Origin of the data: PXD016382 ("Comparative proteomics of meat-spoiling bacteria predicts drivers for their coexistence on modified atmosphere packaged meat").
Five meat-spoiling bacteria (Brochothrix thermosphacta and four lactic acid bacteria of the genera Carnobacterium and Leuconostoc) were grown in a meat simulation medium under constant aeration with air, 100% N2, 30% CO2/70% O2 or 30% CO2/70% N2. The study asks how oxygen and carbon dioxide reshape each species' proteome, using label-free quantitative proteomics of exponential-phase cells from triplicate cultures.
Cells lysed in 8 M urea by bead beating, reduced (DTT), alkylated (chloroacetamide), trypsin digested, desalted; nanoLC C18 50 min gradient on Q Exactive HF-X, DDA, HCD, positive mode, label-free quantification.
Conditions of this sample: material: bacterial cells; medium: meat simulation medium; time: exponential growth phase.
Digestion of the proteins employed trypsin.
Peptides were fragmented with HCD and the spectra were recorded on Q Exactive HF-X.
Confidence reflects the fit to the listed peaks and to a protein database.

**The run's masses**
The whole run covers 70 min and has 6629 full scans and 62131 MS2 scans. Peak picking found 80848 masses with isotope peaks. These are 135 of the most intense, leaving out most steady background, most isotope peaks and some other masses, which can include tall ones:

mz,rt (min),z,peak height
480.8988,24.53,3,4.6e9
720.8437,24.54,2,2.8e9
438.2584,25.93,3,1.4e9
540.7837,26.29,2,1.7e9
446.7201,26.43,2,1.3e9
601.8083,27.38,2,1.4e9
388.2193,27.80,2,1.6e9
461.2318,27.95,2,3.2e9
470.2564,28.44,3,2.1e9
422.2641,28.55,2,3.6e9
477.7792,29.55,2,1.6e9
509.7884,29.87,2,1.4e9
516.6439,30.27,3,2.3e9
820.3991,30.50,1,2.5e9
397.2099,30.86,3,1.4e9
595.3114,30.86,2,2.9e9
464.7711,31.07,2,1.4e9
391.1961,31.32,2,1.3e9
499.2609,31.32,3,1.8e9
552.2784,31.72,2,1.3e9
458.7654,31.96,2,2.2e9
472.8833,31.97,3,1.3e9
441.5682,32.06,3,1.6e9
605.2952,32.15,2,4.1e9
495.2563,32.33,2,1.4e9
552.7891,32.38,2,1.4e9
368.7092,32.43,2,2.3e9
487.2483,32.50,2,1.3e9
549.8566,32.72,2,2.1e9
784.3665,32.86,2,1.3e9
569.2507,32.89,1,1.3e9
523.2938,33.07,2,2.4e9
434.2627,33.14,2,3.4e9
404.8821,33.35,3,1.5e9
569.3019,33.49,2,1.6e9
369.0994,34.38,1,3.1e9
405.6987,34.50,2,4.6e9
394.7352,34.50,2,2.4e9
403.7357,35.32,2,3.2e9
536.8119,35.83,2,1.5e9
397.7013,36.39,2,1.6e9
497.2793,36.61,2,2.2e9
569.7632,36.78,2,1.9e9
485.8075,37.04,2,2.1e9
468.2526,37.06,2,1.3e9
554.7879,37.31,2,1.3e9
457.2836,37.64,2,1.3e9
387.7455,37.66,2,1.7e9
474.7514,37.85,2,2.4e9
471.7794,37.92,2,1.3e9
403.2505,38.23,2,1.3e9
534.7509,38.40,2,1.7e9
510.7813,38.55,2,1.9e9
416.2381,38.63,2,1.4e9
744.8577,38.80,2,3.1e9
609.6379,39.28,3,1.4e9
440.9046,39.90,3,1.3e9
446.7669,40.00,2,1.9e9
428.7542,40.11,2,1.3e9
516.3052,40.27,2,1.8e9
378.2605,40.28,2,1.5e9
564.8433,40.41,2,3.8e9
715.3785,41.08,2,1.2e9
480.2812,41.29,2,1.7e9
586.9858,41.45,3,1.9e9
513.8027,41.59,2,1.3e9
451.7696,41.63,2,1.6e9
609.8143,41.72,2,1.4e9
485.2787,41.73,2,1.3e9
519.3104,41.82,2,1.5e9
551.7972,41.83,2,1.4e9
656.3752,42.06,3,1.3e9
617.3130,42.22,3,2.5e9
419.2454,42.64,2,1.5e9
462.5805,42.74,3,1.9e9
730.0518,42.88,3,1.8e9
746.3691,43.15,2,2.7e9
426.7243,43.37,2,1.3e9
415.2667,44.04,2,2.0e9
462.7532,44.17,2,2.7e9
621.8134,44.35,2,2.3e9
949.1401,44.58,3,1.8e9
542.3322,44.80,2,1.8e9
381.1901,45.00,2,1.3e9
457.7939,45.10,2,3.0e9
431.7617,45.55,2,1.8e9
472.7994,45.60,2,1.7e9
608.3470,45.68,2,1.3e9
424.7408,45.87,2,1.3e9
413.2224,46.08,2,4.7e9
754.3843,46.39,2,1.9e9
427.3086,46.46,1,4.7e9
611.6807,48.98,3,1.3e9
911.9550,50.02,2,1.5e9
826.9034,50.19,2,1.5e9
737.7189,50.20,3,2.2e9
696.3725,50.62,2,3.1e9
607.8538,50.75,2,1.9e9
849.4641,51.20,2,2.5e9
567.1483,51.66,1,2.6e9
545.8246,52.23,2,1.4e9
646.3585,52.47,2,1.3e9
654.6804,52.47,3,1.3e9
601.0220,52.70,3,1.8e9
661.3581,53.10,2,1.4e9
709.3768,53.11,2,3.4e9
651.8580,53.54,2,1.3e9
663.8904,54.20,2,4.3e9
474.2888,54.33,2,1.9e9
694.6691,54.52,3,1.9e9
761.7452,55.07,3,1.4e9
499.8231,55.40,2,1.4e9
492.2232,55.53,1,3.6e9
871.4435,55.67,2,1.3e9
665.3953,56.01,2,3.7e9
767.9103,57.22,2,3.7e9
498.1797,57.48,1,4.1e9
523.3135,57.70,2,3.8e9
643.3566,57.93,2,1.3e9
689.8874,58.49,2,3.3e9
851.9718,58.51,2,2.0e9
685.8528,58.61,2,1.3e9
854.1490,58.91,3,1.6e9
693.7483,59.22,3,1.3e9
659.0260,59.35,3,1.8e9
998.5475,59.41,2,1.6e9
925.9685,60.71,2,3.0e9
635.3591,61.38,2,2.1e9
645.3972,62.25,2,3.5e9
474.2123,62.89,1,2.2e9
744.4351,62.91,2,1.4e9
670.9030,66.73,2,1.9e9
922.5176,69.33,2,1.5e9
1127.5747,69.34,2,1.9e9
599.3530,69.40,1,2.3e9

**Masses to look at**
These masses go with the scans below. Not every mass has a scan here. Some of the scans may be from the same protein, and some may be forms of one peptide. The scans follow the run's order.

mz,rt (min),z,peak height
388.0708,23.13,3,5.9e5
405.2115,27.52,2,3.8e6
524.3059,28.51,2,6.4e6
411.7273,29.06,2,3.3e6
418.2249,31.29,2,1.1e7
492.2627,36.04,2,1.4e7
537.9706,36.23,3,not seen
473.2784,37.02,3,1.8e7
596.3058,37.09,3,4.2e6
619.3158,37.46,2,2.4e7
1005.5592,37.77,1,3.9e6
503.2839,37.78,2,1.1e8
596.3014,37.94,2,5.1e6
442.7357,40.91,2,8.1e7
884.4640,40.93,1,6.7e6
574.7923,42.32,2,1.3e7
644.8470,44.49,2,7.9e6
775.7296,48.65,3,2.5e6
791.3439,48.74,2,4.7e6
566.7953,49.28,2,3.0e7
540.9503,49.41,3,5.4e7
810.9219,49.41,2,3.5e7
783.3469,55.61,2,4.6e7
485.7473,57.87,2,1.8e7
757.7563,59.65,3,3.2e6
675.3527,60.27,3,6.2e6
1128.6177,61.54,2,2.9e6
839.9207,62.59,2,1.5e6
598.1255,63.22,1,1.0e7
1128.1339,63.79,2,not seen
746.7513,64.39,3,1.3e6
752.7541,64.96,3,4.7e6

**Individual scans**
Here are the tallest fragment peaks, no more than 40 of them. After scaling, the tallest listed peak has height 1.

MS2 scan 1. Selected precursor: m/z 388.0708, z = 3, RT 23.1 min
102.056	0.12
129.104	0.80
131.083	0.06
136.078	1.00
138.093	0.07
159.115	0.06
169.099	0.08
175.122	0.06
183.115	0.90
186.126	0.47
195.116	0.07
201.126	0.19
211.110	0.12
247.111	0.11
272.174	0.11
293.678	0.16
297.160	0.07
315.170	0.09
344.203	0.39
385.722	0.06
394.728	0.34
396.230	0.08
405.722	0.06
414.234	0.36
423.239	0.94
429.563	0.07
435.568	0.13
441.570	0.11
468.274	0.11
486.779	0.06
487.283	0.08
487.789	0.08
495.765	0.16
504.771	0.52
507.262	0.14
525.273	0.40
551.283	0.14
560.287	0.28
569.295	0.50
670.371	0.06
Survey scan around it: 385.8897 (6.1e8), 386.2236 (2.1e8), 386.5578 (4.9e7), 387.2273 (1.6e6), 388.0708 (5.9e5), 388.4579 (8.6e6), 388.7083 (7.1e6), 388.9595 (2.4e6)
Assigned peaks: -
Proposed peptides: unidentified

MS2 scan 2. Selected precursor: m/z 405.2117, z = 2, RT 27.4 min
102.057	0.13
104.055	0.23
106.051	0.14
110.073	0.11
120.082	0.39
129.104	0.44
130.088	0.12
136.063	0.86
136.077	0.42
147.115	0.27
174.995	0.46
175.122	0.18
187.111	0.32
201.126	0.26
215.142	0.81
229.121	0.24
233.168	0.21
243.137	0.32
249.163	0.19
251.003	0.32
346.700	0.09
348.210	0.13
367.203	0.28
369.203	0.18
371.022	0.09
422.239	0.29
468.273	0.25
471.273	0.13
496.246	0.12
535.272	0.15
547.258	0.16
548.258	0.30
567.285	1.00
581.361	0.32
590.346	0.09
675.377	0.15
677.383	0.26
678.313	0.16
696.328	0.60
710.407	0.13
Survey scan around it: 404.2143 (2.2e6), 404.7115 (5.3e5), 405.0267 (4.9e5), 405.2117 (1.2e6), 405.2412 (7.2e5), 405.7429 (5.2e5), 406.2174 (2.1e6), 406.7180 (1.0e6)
Assigned peaks:
y1: 147.115
y3: 367.203
y4: 496.246
y5: 567.285
y6: 696.328
b2: 243.137
y1-H2O: 129.104
y1-NH3: 130.088
y6-H2O: 678.313
a2: 215.142
imm(E): 102.057
imm(Y): 136.077
Proposed peptides:
1) LEAEGYK: confident
From: Fe-S cluster assembly ATPase SufC (sufC, A0AAW9K147)

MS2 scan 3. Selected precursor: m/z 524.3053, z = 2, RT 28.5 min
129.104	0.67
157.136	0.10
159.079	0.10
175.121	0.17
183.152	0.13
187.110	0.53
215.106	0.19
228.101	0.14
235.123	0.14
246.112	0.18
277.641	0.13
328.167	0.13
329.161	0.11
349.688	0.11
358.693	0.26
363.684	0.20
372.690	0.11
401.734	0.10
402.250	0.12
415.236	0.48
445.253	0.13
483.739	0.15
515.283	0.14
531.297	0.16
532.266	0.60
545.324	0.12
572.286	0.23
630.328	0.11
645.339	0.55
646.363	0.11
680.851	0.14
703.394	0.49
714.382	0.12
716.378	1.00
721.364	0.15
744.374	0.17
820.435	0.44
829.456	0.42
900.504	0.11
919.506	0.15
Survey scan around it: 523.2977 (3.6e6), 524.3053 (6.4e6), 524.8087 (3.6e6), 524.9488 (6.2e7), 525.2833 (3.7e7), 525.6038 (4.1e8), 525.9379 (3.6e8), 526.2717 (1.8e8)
Assigned peaks:
y7: 721.364
y8: 820.435
y9: 919.506
precursor-H2O^2+: 515.283
Proposed peptides:
1) KVVGETMGVK: probable
From: Deoxyribose-phosphate aldolase (deoC, A0AAW9K315)

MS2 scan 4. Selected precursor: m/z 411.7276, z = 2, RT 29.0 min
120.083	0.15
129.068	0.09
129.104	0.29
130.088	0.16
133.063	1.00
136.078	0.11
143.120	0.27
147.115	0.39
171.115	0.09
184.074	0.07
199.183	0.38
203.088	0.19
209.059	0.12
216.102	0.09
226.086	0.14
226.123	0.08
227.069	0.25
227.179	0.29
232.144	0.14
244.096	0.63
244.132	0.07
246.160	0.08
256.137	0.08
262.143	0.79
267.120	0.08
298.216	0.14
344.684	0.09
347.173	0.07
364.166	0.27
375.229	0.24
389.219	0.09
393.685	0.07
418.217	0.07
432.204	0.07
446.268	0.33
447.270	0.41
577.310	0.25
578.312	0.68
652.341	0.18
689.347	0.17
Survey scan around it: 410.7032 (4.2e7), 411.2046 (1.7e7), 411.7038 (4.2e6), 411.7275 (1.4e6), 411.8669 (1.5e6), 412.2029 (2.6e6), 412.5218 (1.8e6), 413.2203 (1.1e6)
Assigned peaks:
y1: 147.115
y6: 652.341
b2: 171.115
y1-NH3: 130.088
a2: 143.120
imm(Y): 136.078
Proposed peptides:
1) AVAYVDGK: likely
From: 3-hydroxyacyl-[acyl-carrier-protein] dehydratase FabZ (fabZ, A0AAW9K3A8), if the peptide is right

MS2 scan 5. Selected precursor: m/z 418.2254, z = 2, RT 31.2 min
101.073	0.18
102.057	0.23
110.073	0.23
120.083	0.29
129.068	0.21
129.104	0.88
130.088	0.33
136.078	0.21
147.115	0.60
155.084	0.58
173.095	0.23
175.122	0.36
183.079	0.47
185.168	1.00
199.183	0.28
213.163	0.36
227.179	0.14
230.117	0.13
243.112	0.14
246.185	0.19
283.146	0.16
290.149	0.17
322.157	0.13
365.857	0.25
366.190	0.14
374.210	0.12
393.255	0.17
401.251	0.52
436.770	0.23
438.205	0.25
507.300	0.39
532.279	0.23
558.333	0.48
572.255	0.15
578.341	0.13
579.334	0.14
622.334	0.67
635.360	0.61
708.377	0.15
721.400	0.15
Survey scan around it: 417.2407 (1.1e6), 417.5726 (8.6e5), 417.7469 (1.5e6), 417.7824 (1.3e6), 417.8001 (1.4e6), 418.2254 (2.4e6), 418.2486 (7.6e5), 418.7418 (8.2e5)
Assigned peaks:
y1: 147.115
y2: 246.185
y3: 393.255
y4: 507.300
y5: 578.341
y6: 635.360
y1-H2O: 129.104
y1-NH3: 130.088
b2-H2O: 183.079
b6-H2O: 572.255
a1: 102.057
a2: 173.095
a3: 230.117
internal-GAN: 243.112
imm(F): 120.083
Proposed peptides:
1) EAGANFVK: confident
From: Deoxyribose-phosphate aldolase (deoC, A0AAW9K315)

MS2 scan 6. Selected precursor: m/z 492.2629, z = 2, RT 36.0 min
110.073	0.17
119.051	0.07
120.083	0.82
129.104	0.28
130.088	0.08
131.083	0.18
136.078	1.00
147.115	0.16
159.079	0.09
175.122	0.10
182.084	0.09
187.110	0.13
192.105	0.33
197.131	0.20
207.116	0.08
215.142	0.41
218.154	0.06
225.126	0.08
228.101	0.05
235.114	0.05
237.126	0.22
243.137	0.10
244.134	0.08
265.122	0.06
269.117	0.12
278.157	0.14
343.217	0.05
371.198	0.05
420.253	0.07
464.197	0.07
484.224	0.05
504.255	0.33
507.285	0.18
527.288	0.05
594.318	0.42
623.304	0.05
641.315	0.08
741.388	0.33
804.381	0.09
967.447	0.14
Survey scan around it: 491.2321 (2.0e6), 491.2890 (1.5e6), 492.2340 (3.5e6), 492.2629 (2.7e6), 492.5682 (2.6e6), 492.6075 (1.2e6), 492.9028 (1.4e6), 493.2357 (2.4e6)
Assigned peaks:
y1: 147.115
y2: 218.154
y4: 420.253
y5: 507.285
y6: 594.318
y7: 741.388
y7^2+: 371.198
b2: 243.137
y1-H2O: 129.104
y1-NH3: 130.088
b2-H2O: 225.126
a2: 215.142
imm(F): 120.083
Proposed peptides:
1) ELFSSTTAK: confident
From: DUF488 family protein (RAK27_06525, A0AAW9JS10)
Looks chimeric with: YTSGVYYHPEMK (3+, m/z 492.23): b2 265.122, y2 278.157, y4 504.255, y5 641.315, y6 804.381, y7 967.447

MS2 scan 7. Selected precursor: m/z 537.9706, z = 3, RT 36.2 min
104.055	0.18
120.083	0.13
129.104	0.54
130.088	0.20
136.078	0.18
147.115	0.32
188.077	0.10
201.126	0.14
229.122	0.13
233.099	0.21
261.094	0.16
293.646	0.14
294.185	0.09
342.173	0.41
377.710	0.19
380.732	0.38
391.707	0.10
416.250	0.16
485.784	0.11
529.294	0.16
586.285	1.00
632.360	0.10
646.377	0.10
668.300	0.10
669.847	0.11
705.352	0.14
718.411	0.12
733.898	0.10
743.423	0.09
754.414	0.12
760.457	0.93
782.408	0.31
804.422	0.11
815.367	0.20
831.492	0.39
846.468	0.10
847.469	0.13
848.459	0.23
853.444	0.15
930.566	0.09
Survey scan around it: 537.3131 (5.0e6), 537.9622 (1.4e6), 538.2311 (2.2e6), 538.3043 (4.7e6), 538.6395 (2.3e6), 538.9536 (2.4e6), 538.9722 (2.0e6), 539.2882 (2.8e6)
Assigned peaks: -
Proposed peptides: no peptide assigned

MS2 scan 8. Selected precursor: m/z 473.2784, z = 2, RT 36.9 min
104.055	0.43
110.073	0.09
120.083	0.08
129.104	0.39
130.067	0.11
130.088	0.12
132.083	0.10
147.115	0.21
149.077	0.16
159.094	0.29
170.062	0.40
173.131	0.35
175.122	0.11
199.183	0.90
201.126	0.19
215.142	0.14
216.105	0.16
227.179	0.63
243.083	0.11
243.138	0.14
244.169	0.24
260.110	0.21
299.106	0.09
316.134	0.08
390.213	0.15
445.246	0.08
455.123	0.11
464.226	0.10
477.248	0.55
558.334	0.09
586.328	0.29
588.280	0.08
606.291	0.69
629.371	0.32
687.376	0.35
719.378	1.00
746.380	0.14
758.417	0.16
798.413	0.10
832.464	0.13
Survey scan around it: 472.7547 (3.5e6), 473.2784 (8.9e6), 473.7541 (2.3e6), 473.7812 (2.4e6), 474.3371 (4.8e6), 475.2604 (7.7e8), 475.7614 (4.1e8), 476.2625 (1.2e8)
Assigned peaks:
y1: 175.122
y4: 390.213
y5: 477.248
y6: 606.291
y7: 719.378
y8: 832.464
b2: 227.179
y6-H2O: 588.280
a2: 199.183
internal-IE-CO: 215.142
internal-IE: 243.138
Proposed peptides:
1) LLIESGASR: confident
From: Deoxyribose-phosphate aldolase (deoC, A0AAW9K315)
Looks chimeric with: WEALSNPK (2+, m/z 472.75): y1 147.115, y2 244.169, b2 316.134, y4 445.246, y5 558.334, y6 629.371, y7 758.417

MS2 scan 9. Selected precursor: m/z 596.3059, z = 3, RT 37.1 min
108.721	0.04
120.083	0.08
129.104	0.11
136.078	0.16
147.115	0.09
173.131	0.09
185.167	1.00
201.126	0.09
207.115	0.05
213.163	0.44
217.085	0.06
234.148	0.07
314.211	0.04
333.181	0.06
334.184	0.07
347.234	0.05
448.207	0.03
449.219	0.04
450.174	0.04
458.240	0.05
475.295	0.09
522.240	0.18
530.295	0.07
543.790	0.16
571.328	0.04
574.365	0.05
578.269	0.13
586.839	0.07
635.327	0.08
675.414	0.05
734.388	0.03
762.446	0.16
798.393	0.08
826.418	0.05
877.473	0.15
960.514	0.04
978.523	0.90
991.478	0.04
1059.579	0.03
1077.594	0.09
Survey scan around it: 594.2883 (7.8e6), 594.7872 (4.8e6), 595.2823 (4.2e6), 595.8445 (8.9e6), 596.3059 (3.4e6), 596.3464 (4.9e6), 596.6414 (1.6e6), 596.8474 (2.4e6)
Assigned peaks:
y1: 147.115
y5: 522.240
y6: 635.327
y7: 798.393
y1-H2O: 129.104
y5-CH4SO: 458.240
y6-CH4SO: 571.328
y7-CH4SO: 734.388
a2: 201.126
imm(F): 120.083
imm(Y): 136.078
Proposed peptides:
1) LDKFQGQTAYLGGM[Oxidation]NK: probable
From: 3-hydroxyacyl-[acyl-carrier-protein] dehydratase FabZ (fabZ, A0AAW9K3A8)

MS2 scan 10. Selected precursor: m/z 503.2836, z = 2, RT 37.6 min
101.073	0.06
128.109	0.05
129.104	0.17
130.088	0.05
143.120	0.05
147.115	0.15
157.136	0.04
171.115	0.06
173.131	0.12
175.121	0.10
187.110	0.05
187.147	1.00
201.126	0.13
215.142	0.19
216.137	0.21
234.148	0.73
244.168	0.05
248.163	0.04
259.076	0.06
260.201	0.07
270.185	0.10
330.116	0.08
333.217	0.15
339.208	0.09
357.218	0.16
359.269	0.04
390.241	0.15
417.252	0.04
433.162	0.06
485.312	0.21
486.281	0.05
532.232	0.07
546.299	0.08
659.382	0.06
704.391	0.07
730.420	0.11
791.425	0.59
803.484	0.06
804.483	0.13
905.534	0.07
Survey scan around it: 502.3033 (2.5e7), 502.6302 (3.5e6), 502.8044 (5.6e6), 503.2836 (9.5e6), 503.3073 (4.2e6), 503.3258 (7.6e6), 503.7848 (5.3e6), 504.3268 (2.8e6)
Assigned peaks:
y1: 147.115
y2: 260.201
y3: 359.269
y6: 704.391
y7: 791.425
b2: 215.142
y1-H2O: 129.104
y1-NH3: 130.088
a2: 187.147
internal-SSEE: 433.162
Proposed peptides:
1) TLSSEEVLK: confident
From: Ribosomal silencing factor RsfS (rsfS, A0AAW9KDD1)

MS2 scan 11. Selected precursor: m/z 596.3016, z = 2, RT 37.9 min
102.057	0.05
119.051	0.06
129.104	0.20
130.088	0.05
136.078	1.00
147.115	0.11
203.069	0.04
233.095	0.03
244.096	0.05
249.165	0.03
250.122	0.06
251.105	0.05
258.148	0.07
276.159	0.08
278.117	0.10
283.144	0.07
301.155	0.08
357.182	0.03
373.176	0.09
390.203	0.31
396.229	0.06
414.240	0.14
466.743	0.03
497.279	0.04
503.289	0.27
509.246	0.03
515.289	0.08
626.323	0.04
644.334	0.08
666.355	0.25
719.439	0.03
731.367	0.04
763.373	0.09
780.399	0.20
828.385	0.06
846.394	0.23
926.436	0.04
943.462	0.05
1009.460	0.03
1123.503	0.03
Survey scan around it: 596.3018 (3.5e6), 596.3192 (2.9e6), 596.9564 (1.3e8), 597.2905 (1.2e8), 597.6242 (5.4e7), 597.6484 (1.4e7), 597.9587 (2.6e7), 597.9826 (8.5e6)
Assigned peaks:
y1: 147.115
y7^2+: 466.743
y1-NH3: 130.088
imm(Y): 136.078
Proposed peptides:
1) TSAHLDYWAK: possible
From: DUF488 family protein (RAK27_06525, A0AAW9JS10), if the peptide is right

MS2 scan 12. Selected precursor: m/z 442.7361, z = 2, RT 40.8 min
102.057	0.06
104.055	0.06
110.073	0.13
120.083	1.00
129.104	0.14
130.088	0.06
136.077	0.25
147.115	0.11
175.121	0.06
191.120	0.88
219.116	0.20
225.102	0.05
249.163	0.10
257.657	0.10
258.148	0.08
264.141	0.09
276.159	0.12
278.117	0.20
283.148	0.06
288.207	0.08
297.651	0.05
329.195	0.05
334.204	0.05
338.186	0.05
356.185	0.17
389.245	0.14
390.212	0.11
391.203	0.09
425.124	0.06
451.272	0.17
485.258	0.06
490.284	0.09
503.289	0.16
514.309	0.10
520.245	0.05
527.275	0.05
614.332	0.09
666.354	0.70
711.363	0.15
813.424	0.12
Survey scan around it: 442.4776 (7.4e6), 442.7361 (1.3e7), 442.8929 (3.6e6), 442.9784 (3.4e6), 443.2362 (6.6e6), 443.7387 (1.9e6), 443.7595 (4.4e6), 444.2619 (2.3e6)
Assigned peaks:
y1: 147.115
y2: 276.159
y3: 389.245
y4: 503.289
y5: 666.354
y6: 813.424
b2: 219.116
y1-H2O: 129.104
y1-NH3: 130.088
y2-H2O: 258.148
a2: 191.120
internal-YN: 278.117
internal-YNL: 391.203
internal-YNLE: 520.245
imm(E): 102.057
imm(F): 120.083
imm(Y): 136.077
Proposed peptides:
1) AFYNLEK: confident
From: Ribosomal silencing factor RsfS (rsfS, A0AAW9KDD1)
Looks chimeric with: LSHFPIM[Oxidation]VDPSHGTGR (4+, m/z 442.48): y1 175.121, b3 338.186, y4 390.212, b4 485.258, y5 527.275, y7 711.363

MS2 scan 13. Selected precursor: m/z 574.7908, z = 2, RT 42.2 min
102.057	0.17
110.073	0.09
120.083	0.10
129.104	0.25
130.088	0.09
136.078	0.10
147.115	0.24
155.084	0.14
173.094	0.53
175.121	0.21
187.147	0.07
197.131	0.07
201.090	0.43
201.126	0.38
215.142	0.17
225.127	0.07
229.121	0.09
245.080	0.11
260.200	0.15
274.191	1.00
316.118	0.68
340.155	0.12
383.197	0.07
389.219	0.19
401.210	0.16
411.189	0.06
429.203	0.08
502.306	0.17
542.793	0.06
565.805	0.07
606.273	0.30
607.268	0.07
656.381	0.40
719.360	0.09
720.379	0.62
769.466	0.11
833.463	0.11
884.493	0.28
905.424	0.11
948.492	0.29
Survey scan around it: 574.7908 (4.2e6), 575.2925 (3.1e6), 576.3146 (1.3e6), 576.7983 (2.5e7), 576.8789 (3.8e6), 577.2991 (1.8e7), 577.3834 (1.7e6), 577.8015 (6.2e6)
Assigned peaks:
y1: 175.121
y2: 274.191
y3: 389.219
y4: 502.306
y6: 720.379
y7: 833.463
y8: 948.492
b2: 201.090
b3: 316.118
b4: 429.203
y6-CH4SO: 656.381
y7-CH4SO: 769.466
y8-CH4SO: 884.493
b4-H2O: 411.189
a2: 173.094
a4: 401.210
precursor-CH4SO^2+: 542.793
internal-DI-CO: 201.126
internal-DI: 229.121
internal-ED: 245.080
imm(E): 102.057
Proposed peptides:
1) AEDIM[Oxidation]ALDVR: confident
From: Ribosomal silencing factor RsfS (rsfS, A0AAW9KDD1)

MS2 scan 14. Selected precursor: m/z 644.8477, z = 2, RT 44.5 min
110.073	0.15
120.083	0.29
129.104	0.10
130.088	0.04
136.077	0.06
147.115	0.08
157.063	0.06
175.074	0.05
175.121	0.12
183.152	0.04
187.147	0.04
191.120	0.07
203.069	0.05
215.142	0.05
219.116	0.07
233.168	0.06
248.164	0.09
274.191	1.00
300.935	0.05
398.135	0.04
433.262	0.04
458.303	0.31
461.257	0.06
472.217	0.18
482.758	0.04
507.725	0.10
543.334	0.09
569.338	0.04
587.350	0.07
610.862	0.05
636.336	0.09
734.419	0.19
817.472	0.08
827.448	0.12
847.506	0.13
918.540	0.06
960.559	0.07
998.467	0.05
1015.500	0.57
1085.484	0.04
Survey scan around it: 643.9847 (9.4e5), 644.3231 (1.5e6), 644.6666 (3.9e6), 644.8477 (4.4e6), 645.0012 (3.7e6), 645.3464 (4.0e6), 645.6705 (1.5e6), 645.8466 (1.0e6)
Assigned peaks:
y1: 175.121
y2: 274.191
y7: 817.472
b4: 472.217
b9: 1015.500
b9-NH3: 998.467
precursor-NH3^2+: 636.336
Proposed peptides:
1) RAEDIMALDVR: probable
From: Ribosomal silencing factor RsfS (rsfS, A0AAW9KDD1)

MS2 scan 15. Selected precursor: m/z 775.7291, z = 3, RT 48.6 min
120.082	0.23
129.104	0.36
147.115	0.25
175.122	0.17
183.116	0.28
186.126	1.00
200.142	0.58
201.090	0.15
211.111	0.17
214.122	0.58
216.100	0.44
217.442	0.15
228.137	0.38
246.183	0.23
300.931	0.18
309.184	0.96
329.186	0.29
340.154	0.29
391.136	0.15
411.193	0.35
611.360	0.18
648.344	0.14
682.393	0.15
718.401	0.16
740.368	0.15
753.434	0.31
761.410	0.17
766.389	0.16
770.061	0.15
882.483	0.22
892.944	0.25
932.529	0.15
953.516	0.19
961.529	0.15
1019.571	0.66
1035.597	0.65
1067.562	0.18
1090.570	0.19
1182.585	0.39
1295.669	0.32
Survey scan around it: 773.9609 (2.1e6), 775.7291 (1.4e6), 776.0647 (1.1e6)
Assigned peaks:
y1: 147.115
y2: 246.183
y5: 611.360
y6: 682.393
y7: 753.434
y8: 882.483
y9: 953.516
y10: 1067.562
y11: 1182.585
y12: 1295.669
y12^2+: 648.344
y16^2+: 892.944
b2: 228.137
y1-H2O: 129.104
b2-NH3: 211.111
b3-NH3: 340.154
b4-NH3: 411.193
a2: 200.142
a3: 329.186
precursor-NH3^3+: 770.061
internal-EA: 201.090
internal-M[Oxidation]NE: 391.136
Proposed peptides:
1) QVEAIM[Oxidation]NEVIDNAEAAHVEVK: confident
From: Ribosomal silencing factor RsfS (rsfS, A0AAW9KDD1)

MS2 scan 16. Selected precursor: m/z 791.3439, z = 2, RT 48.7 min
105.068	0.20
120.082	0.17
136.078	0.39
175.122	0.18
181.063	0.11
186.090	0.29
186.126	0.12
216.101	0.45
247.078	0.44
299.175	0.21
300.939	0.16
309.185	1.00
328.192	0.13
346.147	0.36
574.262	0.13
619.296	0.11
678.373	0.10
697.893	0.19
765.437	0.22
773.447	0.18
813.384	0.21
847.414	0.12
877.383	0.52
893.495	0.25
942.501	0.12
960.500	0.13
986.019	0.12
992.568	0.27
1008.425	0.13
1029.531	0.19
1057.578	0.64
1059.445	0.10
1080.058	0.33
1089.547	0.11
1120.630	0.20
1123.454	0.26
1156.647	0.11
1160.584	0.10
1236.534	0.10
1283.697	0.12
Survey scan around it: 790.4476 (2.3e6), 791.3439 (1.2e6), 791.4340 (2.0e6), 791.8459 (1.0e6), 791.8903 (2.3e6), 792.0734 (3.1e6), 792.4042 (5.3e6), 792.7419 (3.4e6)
Assigned peaks:
y1: 175.122
y7: 877.383
y8: 1008.425
y9: 1123.454
y10: 1236.534
b2: 247.078
b3: 346.147
b5: 574.262
y7-CH4SO: 813.384
internal-DVL: 328.192
Proposed peptides:
1) MDVLDMPEEM[Oxidation]AER: confident
From: Fe-S cluster assembly ATPase SufC (sufC, A0AAW9K147)

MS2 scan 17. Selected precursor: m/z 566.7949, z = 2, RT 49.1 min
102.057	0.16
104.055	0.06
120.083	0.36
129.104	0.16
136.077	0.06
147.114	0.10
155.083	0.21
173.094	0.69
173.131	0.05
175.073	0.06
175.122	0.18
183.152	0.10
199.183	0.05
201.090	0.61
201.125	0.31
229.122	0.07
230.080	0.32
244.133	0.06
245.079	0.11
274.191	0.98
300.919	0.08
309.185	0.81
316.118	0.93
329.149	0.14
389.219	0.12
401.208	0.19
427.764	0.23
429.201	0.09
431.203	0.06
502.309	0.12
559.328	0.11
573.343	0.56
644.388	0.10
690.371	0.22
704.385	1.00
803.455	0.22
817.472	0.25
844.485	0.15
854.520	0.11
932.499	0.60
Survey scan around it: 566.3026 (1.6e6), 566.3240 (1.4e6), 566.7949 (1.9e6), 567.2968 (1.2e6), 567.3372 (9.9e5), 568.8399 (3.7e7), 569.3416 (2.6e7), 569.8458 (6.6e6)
Relative to scan 13, this peptide measures about 15.99 Da lighter. Recurring here: that scan's b2, b3, b4, y1, y2, y3 and y4. Shifted by that mass: scan 13's y6 to 704.385, y7 to 817.472, y8 to 932.499.
Assigned peaks:
y1: 175.122
y2: 274.191
y3: 389.219
y4: 502.309
y5: 573.343
y6: 704.385
y7: 817.472
y8: 932.499
b2: 201.090
b3: 316.118
b4: 429.201
a2: 173.094
a4: 401.208
internal-DI-CO: 201.125
internal-DI: 229.122
internal-ED: 245.079
internal-DIMA: 431.203
imm(E): 102.057
imm(M): 104.055
Proposed peptides:
1) AEDIMALDVR: confident
From: Ribosomal silencing factor RsfS (rsfS, A0AAW9KDD1)

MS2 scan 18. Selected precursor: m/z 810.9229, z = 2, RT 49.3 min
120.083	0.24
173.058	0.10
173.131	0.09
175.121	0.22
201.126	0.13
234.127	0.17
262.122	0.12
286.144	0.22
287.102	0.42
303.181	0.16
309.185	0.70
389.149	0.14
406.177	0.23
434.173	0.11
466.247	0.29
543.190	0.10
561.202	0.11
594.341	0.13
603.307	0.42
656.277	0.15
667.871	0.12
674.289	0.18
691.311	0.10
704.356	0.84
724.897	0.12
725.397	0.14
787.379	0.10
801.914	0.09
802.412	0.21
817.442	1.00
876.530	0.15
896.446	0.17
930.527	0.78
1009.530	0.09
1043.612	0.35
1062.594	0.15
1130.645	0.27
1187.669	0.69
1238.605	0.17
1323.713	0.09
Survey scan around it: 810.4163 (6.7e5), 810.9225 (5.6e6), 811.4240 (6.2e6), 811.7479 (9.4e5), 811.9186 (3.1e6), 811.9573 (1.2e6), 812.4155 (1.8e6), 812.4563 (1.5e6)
Assigned peaks:
y1: 175.121
y2: 303.181
y3: 466.247
y4: 603.307
y5: 704.356
y6: 817.442
y7: 930.527
y8: 1043.612
y9: 1130.645
y10: 1187.669
y10^2+: 594.341
y11^2+: 667.871
y12^2+: 724.897
b2: 173.058
b3: 287.102
b4: 434.173
b7: 691.311
b6-NH3: 561.202
b7-NH3: 674.289
b8-NH3: 787.379
a4: 406.177
precursor-H2O^2+: 801.914
precursor-NH3^2+: 802.412
internal-SL-CO: 173.131
internal-SL: 201.126
internal-NF-CO: 234.127
internal-NF: 262.122
imm(F): 120.083
y12^2+ iso1: 725.397
Proposed peptides:
1) GDNFGSLIITHYQR: confident
From: Fe-S cluster assembly ATPase SufC (sufC, A0AAW9K147)

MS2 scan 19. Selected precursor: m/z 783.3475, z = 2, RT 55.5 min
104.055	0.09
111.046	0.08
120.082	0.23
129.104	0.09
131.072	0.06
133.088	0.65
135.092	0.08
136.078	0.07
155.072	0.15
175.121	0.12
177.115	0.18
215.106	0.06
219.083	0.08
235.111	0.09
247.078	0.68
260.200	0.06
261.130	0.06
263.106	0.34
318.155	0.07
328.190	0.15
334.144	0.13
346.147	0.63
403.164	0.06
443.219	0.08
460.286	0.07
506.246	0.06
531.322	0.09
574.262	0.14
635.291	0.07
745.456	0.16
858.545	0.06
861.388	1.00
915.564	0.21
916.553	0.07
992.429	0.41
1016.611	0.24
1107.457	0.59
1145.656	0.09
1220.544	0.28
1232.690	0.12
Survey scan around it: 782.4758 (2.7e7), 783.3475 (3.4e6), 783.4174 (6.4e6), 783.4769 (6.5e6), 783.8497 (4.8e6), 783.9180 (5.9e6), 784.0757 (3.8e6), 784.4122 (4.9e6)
Compared with scan 16, this peptide measures about 15.99 Da lighter. Shared peaks include scan 16's b2, b3, b5 and y1. Shifted by that mass: scan 16's y7 to 861.388, y8 to 992.429, y9 to 1107.457, y10 to 1220.544.
Assigned peaks:
y1: 175.121
y4: 506.246
y5: 635.291
y7: 861.388
y8: 992.429
y9: 1107.457
y10: 1220.544
b2: 247.078
b3: 346.147
b5: 574.262
a2: 219.083
a3: 318.155
internal-DV: 215.106
internal-DVL: 328.190
internal-DVLD: 443.219
imm(M): 104.055
Proposed peptides:
1) MDVLDMPEEMAER: confident
From: Fe-S cluster assembly ATPase SufC (sufC, A0AAW9K147)

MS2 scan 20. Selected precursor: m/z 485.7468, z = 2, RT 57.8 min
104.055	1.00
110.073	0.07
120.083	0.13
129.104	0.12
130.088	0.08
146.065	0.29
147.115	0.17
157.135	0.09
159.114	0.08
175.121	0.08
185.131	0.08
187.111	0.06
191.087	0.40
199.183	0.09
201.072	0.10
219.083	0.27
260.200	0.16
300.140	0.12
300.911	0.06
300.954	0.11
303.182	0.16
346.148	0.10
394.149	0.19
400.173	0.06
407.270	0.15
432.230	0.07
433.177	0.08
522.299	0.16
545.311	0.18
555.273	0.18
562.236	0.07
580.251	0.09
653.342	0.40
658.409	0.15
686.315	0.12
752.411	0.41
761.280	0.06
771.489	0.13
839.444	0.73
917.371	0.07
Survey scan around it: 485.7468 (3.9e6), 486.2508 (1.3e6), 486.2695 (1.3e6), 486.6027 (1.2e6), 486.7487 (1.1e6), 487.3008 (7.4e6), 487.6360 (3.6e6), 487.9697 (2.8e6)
Assigned peaks:
y1: 147.115
y2: 260.200
y3: 407.270
y4: 522.299
y5: 653.342
y6: 752.411
y7: 839.444
b2: 219.083
y1-H2O: 129.104
y1-NH3: 130.088
b2-H2O: 201.072
b3-H2O: 300.140
a2: 191.087
internal-SV-CO: 159.114
internal-SV: 187.111
internal-VMD: 346.148
internal-MDF: 394.149
internal-SVMD: 433.177
imm(M): 104.055
imm(F): 120.083
Proposed peptides:
1) MSVMDFIK: confident
From: Fe-S cluster assembly ATPase SufC (sufC, A0AAW9K147)

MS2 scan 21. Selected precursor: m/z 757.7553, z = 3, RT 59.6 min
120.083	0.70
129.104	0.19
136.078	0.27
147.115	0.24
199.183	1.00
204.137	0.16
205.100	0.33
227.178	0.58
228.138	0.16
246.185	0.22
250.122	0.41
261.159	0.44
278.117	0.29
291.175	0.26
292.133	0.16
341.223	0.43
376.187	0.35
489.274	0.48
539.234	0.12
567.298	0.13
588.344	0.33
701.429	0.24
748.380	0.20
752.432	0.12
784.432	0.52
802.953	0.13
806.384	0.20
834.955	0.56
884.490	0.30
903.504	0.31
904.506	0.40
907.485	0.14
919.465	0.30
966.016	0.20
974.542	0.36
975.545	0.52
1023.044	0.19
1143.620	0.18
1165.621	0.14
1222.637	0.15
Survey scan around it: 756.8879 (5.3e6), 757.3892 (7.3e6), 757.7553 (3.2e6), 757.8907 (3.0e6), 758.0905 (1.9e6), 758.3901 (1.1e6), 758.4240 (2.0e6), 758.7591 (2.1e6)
Assigned peaks:
y1: 147.115
y2: 246.185
y8: 907.485
y10: 1143.620
y14^2+: 784.432
y15^2+: 834.955
y16^2+: 884.490
y17^2+: 966.016
y18^2+: 1023.044
b2: 227.178
b3: 341.223
y1-H2O: 129.104
y14-CH4SO^2+: 752.432
y15-CH4SO^2+: 802.953
a2: 199.183
imm(Y): 136.078
Proposed peptides:
1) LLNYVTPDIVHVMM[Oxidation]NGVIVK: possible
2) LLNYVTPDIVHVM[Oxidation]MNGVIVK: possible
From: Fe-S cluster assembly ATPase SufC (sufC, A0AAW9K147)

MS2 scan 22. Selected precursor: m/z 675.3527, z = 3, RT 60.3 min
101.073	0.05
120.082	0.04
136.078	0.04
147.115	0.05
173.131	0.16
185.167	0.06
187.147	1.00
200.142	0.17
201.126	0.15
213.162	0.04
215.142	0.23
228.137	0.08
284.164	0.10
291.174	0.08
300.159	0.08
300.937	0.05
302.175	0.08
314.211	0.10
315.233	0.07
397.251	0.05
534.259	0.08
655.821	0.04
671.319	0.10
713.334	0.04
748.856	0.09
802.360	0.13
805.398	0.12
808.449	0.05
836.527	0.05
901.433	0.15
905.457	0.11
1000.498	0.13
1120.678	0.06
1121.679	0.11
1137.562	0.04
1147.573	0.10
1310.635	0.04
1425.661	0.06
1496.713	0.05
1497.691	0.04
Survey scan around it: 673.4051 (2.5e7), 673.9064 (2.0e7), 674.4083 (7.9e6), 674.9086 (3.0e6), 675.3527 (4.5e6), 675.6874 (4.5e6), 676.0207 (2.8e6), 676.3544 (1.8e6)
Assigned peaks:
y1: 147.115
y5: 534.259
y6: 671.319
y7: 802.360
y8: 901.433
y9: 1000.498
y10: 1147.573
y11: 1310.635
y11^2+: 655.821
y12: 1425.661
y12^2+: 713.334
y13: 1496.713
y13^2+: 748.856
y14^2+: 805.398
y16^2+: 905.457
b2: 215.142
b3: 302.175
b3-H2O: 284.164
b4-H2O: 397.251
a2: 187.147
internal-IS-CO: 173.131
internal-IS: 201.126
internal-LAD: 300.159
internal-ISI: 314.211
imm(F): 120.082
imm(Y): 136.078
Proposed peptides:
1) TISILADYFVVMHGNSEK: confident
From: Ribosomal silencing factor RsfS (rsfS, A0AAW9KDD1)

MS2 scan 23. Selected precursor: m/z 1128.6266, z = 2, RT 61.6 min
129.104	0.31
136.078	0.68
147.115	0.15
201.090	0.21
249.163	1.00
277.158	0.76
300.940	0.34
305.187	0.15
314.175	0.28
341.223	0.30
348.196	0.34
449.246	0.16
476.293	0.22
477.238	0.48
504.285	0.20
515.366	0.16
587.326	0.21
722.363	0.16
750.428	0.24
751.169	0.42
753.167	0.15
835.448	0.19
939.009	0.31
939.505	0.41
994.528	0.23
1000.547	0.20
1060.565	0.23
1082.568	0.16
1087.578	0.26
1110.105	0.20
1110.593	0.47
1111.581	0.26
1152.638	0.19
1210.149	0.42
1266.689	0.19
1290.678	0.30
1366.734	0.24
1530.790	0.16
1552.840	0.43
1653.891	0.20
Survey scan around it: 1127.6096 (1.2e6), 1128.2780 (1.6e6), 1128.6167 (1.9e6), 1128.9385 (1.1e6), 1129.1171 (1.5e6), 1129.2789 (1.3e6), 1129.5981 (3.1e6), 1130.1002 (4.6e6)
Assigned peaks:
y1: 147.115
y5: 515.366
y14: 1552.840
y15: 1653.891
b3: 341.223
b4: 504.285
y1-H2O: 129.104
y10-NH3: 1111.581
a4: 476.293
imm(Y): 136.078
Proposed peptides:
1) LLNYVTPDIVHVMMN[Deamidated]GVIVK: unlikely
From: Fe-S cluster assembly ATPase SufC (sufC, A0AAW9K147), if the peptide is right

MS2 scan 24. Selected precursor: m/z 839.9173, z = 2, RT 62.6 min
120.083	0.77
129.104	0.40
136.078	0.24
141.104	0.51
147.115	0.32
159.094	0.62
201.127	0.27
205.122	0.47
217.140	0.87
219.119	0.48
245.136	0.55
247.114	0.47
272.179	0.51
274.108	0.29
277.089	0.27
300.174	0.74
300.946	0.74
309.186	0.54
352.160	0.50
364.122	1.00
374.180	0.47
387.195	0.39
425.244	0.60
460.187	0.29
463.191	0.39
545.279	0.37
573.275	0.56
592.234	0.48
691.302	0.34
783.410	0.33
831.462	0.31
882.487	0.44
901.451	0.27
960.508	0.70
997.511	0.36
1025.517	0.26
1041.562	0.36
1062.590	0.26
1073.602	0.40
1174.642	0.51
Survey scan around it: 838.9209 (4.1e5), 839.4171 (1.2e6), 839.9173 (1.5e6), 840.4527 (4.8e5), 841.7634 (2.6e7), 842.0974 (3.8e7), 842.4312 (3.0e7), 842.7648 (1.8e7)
Assigned peaks:
y2: 205.122
y3: 352.160
b2: 300.174
b5: 573.275
b7: 783.410
b8: 882.487
b9: 997.511
y4-H2O: 463.191
y10-CH4SO: 1041.562
a2: 272.179
a5: 545.279
internal-SDA: 274.108
internal-SEM[Oxidation]: 364.122
internal-PLVD: 425.244
internal-WSDA: 460.187
imm(W): 159.094
Proposed peptides:
1) LWSDAPLVDISEM[Oxidation]VS isolated at M+1: confident
From: Ribosomal silencing factor RsfS (rsfS, A0AAW9KDD1)

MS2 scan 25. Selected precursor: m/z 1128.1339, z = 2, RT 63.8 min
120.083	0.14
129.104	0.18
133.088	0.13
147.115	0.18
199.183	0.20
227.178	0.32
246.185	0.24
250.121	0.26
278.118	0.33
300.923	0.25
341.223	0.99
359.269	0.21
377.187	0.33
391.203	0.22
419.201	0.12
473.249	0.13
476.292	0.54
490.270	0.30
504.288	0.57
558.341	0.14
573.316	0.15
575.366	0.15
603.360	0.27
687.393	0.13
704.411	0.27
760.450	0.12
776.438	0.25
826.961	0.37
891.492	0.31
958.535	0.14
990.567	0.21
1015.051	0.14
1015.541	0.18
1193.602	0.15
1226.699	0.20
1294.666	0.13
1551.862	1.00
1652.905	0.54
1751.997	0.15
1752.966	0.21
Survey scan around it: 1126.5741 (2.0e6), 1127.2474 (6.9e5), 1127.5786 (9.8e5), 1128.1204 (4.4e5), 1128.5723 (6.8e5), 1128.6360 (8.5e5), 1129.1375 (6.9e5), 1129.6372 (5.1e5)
Assigned peaks:
y1: 147.115
y2: 246.185
y3: 359.269
y7: 760.450
y8: 891.492
y9: 990.567
y11: 1226.699
y14: 1551.862
y14^2+: 776.438
y15: 1652.905
y15^2+: 826.961
y18^2+: 1015.051
b2: 227.178
b3: 341.223
b4: 504.288
b5: 603.360
b6: 704.411
y1-H2O: 129.104
a2: 199.183
a4: 476.292
a5: 575.366
internal-NY-CO: 250.121
internal-NY: 278.118
internal-NYV: 377.187
internal-LNY: 391.203
internal-LNYV: 490.270
Proposed peptides:
1) LLNYVTPDIVHVMMNGVIVK: confident
From: Fe-S cluster assembly ATPase SufC (sufC, A0AAW9K147)

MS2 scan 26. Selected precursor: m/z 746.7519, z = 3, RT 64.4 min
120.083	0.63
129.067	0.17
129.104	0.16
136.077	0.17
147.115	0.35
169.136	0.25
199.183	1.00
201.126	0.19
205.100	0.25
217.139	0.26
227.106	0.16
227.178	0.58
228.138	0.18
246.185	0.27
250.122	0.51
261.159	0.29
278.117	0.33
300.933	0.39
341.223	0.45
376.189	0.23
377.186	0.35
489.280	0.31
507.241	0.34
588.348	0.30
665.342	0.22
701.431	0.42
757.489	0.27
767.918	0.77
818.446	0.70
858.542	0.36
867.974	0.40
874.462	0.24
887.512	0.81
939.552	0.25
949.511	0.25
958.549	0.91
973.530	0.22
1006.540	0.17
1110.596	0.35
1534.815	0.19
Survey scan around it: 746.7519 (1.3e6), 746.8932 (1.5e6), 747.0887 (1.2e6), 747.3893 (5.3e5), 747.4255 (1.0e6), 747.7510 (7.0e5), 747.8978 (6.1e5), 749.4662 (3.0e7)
Against scan 25, the neutral mass is about 17.02 Da lighter. The peaks in common include scan 25's b2, b3, y1 and y2. Shifted by that mass, divided by the ion's charge: that scan's y8 to 874.462, y9 to 973.530, y14 to 1534.815, y14^2+ to 767.918, y15^2+ to 818.446.
Assigned peaks:
y1: 147.115
y2: 246.185
y8: 874.462
y9: 973.530
y10: 1110.596
y14: 1534.815
y14^2+: 767.918
y15^2+: 818.446
y16^2+: 867.974
y17^2+: 949.511
y18^2+: 1006.540
b2: 227.178
b3: 341.223
y1-H2O: 129.104
a2: 199.183
internal-VT: 201.126
internal-LN: 228.138
internal-NY-CO: 250.122
internal-NY: 278.117
internal-NYV: 377.186
imm(Y): 136.077
Proposed peptides:
1) LLNYVTPDIVHVMMN[Ammonia-loss]GVIVK: likely
From: Fe-S cluster assembly ATPase SufC (sufC, A0AAW9K147), if the peptide is right

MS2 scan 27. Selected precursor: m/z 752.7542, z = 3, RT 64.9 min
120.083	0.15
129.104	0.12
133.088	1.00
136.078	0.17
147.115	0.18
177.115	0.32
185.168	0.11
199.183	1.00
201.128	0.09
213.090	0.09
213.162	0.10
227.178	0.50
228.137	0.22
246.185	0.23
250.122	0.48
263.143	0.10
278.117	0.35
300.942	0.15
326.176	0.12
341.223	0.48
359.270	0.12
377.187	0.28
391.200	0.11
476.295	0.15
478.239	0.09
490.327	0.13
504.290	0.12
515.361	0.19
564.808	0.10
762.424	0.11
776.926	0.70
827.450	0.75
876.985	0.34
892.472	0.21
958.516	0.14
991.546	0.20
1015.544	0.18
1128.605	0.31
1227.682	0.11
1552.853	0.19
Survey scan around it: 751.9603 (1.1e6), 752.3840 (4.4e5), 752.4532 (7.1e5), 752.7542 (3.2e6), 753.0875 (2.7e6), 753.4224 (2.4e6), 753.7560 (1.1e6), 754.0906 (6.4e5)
Compared with scan 25, this peptide measures about 0.99 Da heavier. Shared peaks include that scan's b2, b3, b4, y1, y2 and y3. Shifted by that mass, divided by the ion's charge: that scan's y8 to 892.472, y9 to 991.546, y11 to 1227.682, y14 to 1552.853, y14^2+ to 776.926.
Assigned peaks:
y1: 147.115
y2: 246.185
y3: 359.270
y5: 515.361
y8: 892.472
y9: 991.546
y10: 1128.605
y10^2+: 564.808
y11: 1227.682
y14: 1552.853
y14^2+: 776.926
y15^2+: 827.450
y16^2+: 876.985
y17^2+: 958.516
y18^2+: 1015.544
b2: 227.178
b3: 341.223
b4: 504.290
y1-H2O: 129.104
a2: 199.183
a4: 476.295
internal-IV-CO: 185.168
internal-VT: 201.128
internal-PD: 213.090
internal-IV: 213.162
internal-LN: 228.137
internal-NY-CO: 250.122
internal-YV: 263.143
internal-NY: 278.117
internal-PDI: 326.176
internal-NYV: 377.187
internal-LNY: 391.200
internal-NYVT: 478.239
imm(Y): 136.078
Proposed peptides:
1) LLNYVTPDIVHVMMN[Deamidated]GVIVK: probable
From: Fe-S cluster assembly ATPase SufC (sufC, A0AAW9K147)

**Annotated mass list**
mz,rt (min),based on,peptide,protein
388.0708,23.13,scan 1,unknown,-
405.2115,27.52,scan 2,LEAEGYK,sufC
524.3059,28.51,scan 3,KVVGETMGVK,deoC
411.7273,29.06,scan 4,AVAYVDGK (uncertain),"fabZ, if the peptide is right"
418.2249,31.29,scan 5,EAGANFVK,deoC
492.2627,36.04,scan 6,ELFSSTTAK,DUF488 family protein (A0AAW9JS10)
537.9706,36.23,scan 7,unknown,-
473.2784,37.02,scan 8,LLIESGASR,deoC
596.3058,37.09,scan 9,LDKFQGQTAYLGGM[Oxidation]NK,fabZ
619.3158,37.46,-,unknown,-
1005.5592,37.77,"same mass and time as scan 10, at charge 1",TLSSEEVLK,rsfS
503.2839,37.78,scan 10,TLSSEEVLK,rsfS
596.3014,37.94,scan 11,TSAHLDYWAK (uncertain),"DUF488 family protein (A0AAW9JS10), if the peptide is right"
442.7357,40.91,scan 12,AFYNLEK,rsfS
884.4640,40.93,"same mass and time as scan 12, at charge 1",AFYNLEK,rsfS
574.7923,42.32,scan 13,AEDIM[Oxidation]ALDVR,rsfS
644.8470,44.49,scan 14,RAEDIMALDVR,rsfS
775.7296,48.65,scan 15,QVEAIM[Oxidation]NEVIDNAEAAHVEVK,rsfS
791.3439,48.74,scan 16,MDVLDMPEEM[Oxidation]AER,sufC
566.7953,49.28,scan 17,AEDIMALDVR,rsfS
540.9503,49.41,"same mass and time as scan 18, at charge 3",GDNFGSLIITHYQR,sufC
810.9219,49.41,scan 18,GDNFGSLIITHYQR,sufC
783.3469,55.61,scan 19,MDVLDMPEEMAER,sufC
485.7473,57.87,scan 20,MSVMDFIK,sufC
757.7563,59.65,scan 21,LLNYVTPDIVHVMM[Oxidation]NGVIVK (site uncertain),sufC
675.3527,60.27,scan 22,TISILADYFVVMHGNSEK,rsfS
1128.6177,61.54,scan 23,LLNYVTPDIVHVMMN[Deamidated]GVIVK (only a guess),"sufC, if the peptide is right"
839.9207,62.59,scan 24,LWSDAPLVDISEM[Oxidation]VS isolated at M+1,rsfS
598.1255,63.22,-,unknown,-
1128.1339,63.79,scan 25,LLNYVTPDIVHVMMNGVIVK,sufC
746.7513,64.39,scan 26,LLNYVTPDIVHVMMN[Ammonia-loss]GVIVK (uncertain),"sufC, if the peptide is right"
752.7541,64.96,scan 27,LLNYVTPDIVHVMMN[Deamidated]GVIVK,sufC

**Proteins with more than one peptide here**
- Scans 2, 16, 18, 19, 20, 21, 25 and 27: 5 peptides of Fe-S cluster assembly ATPase SufC (sufC, A0AAW9K147). These scans cover residues 115-122, 128-140, 193-226 and 236-242 of its 257 residues. Scans 23 and 26 may belong here too.
- Scans 3, 5 and 8: 3 peptides of Deoxyribose-phosphate aldolase (deoC, A0AAW9K315). These scans cover residues 145-152, 172-181 and 194-202 of its 216 residues.
- Scans 10, 12, 13, 14, 15, 17, 22 and 24: 7 peptides of Ribosomal silencing factor RsfS (rsfS, A0AAW9KDD1). These scans cover residues 2-10, 20-69 and 98-119 of its 119 residues.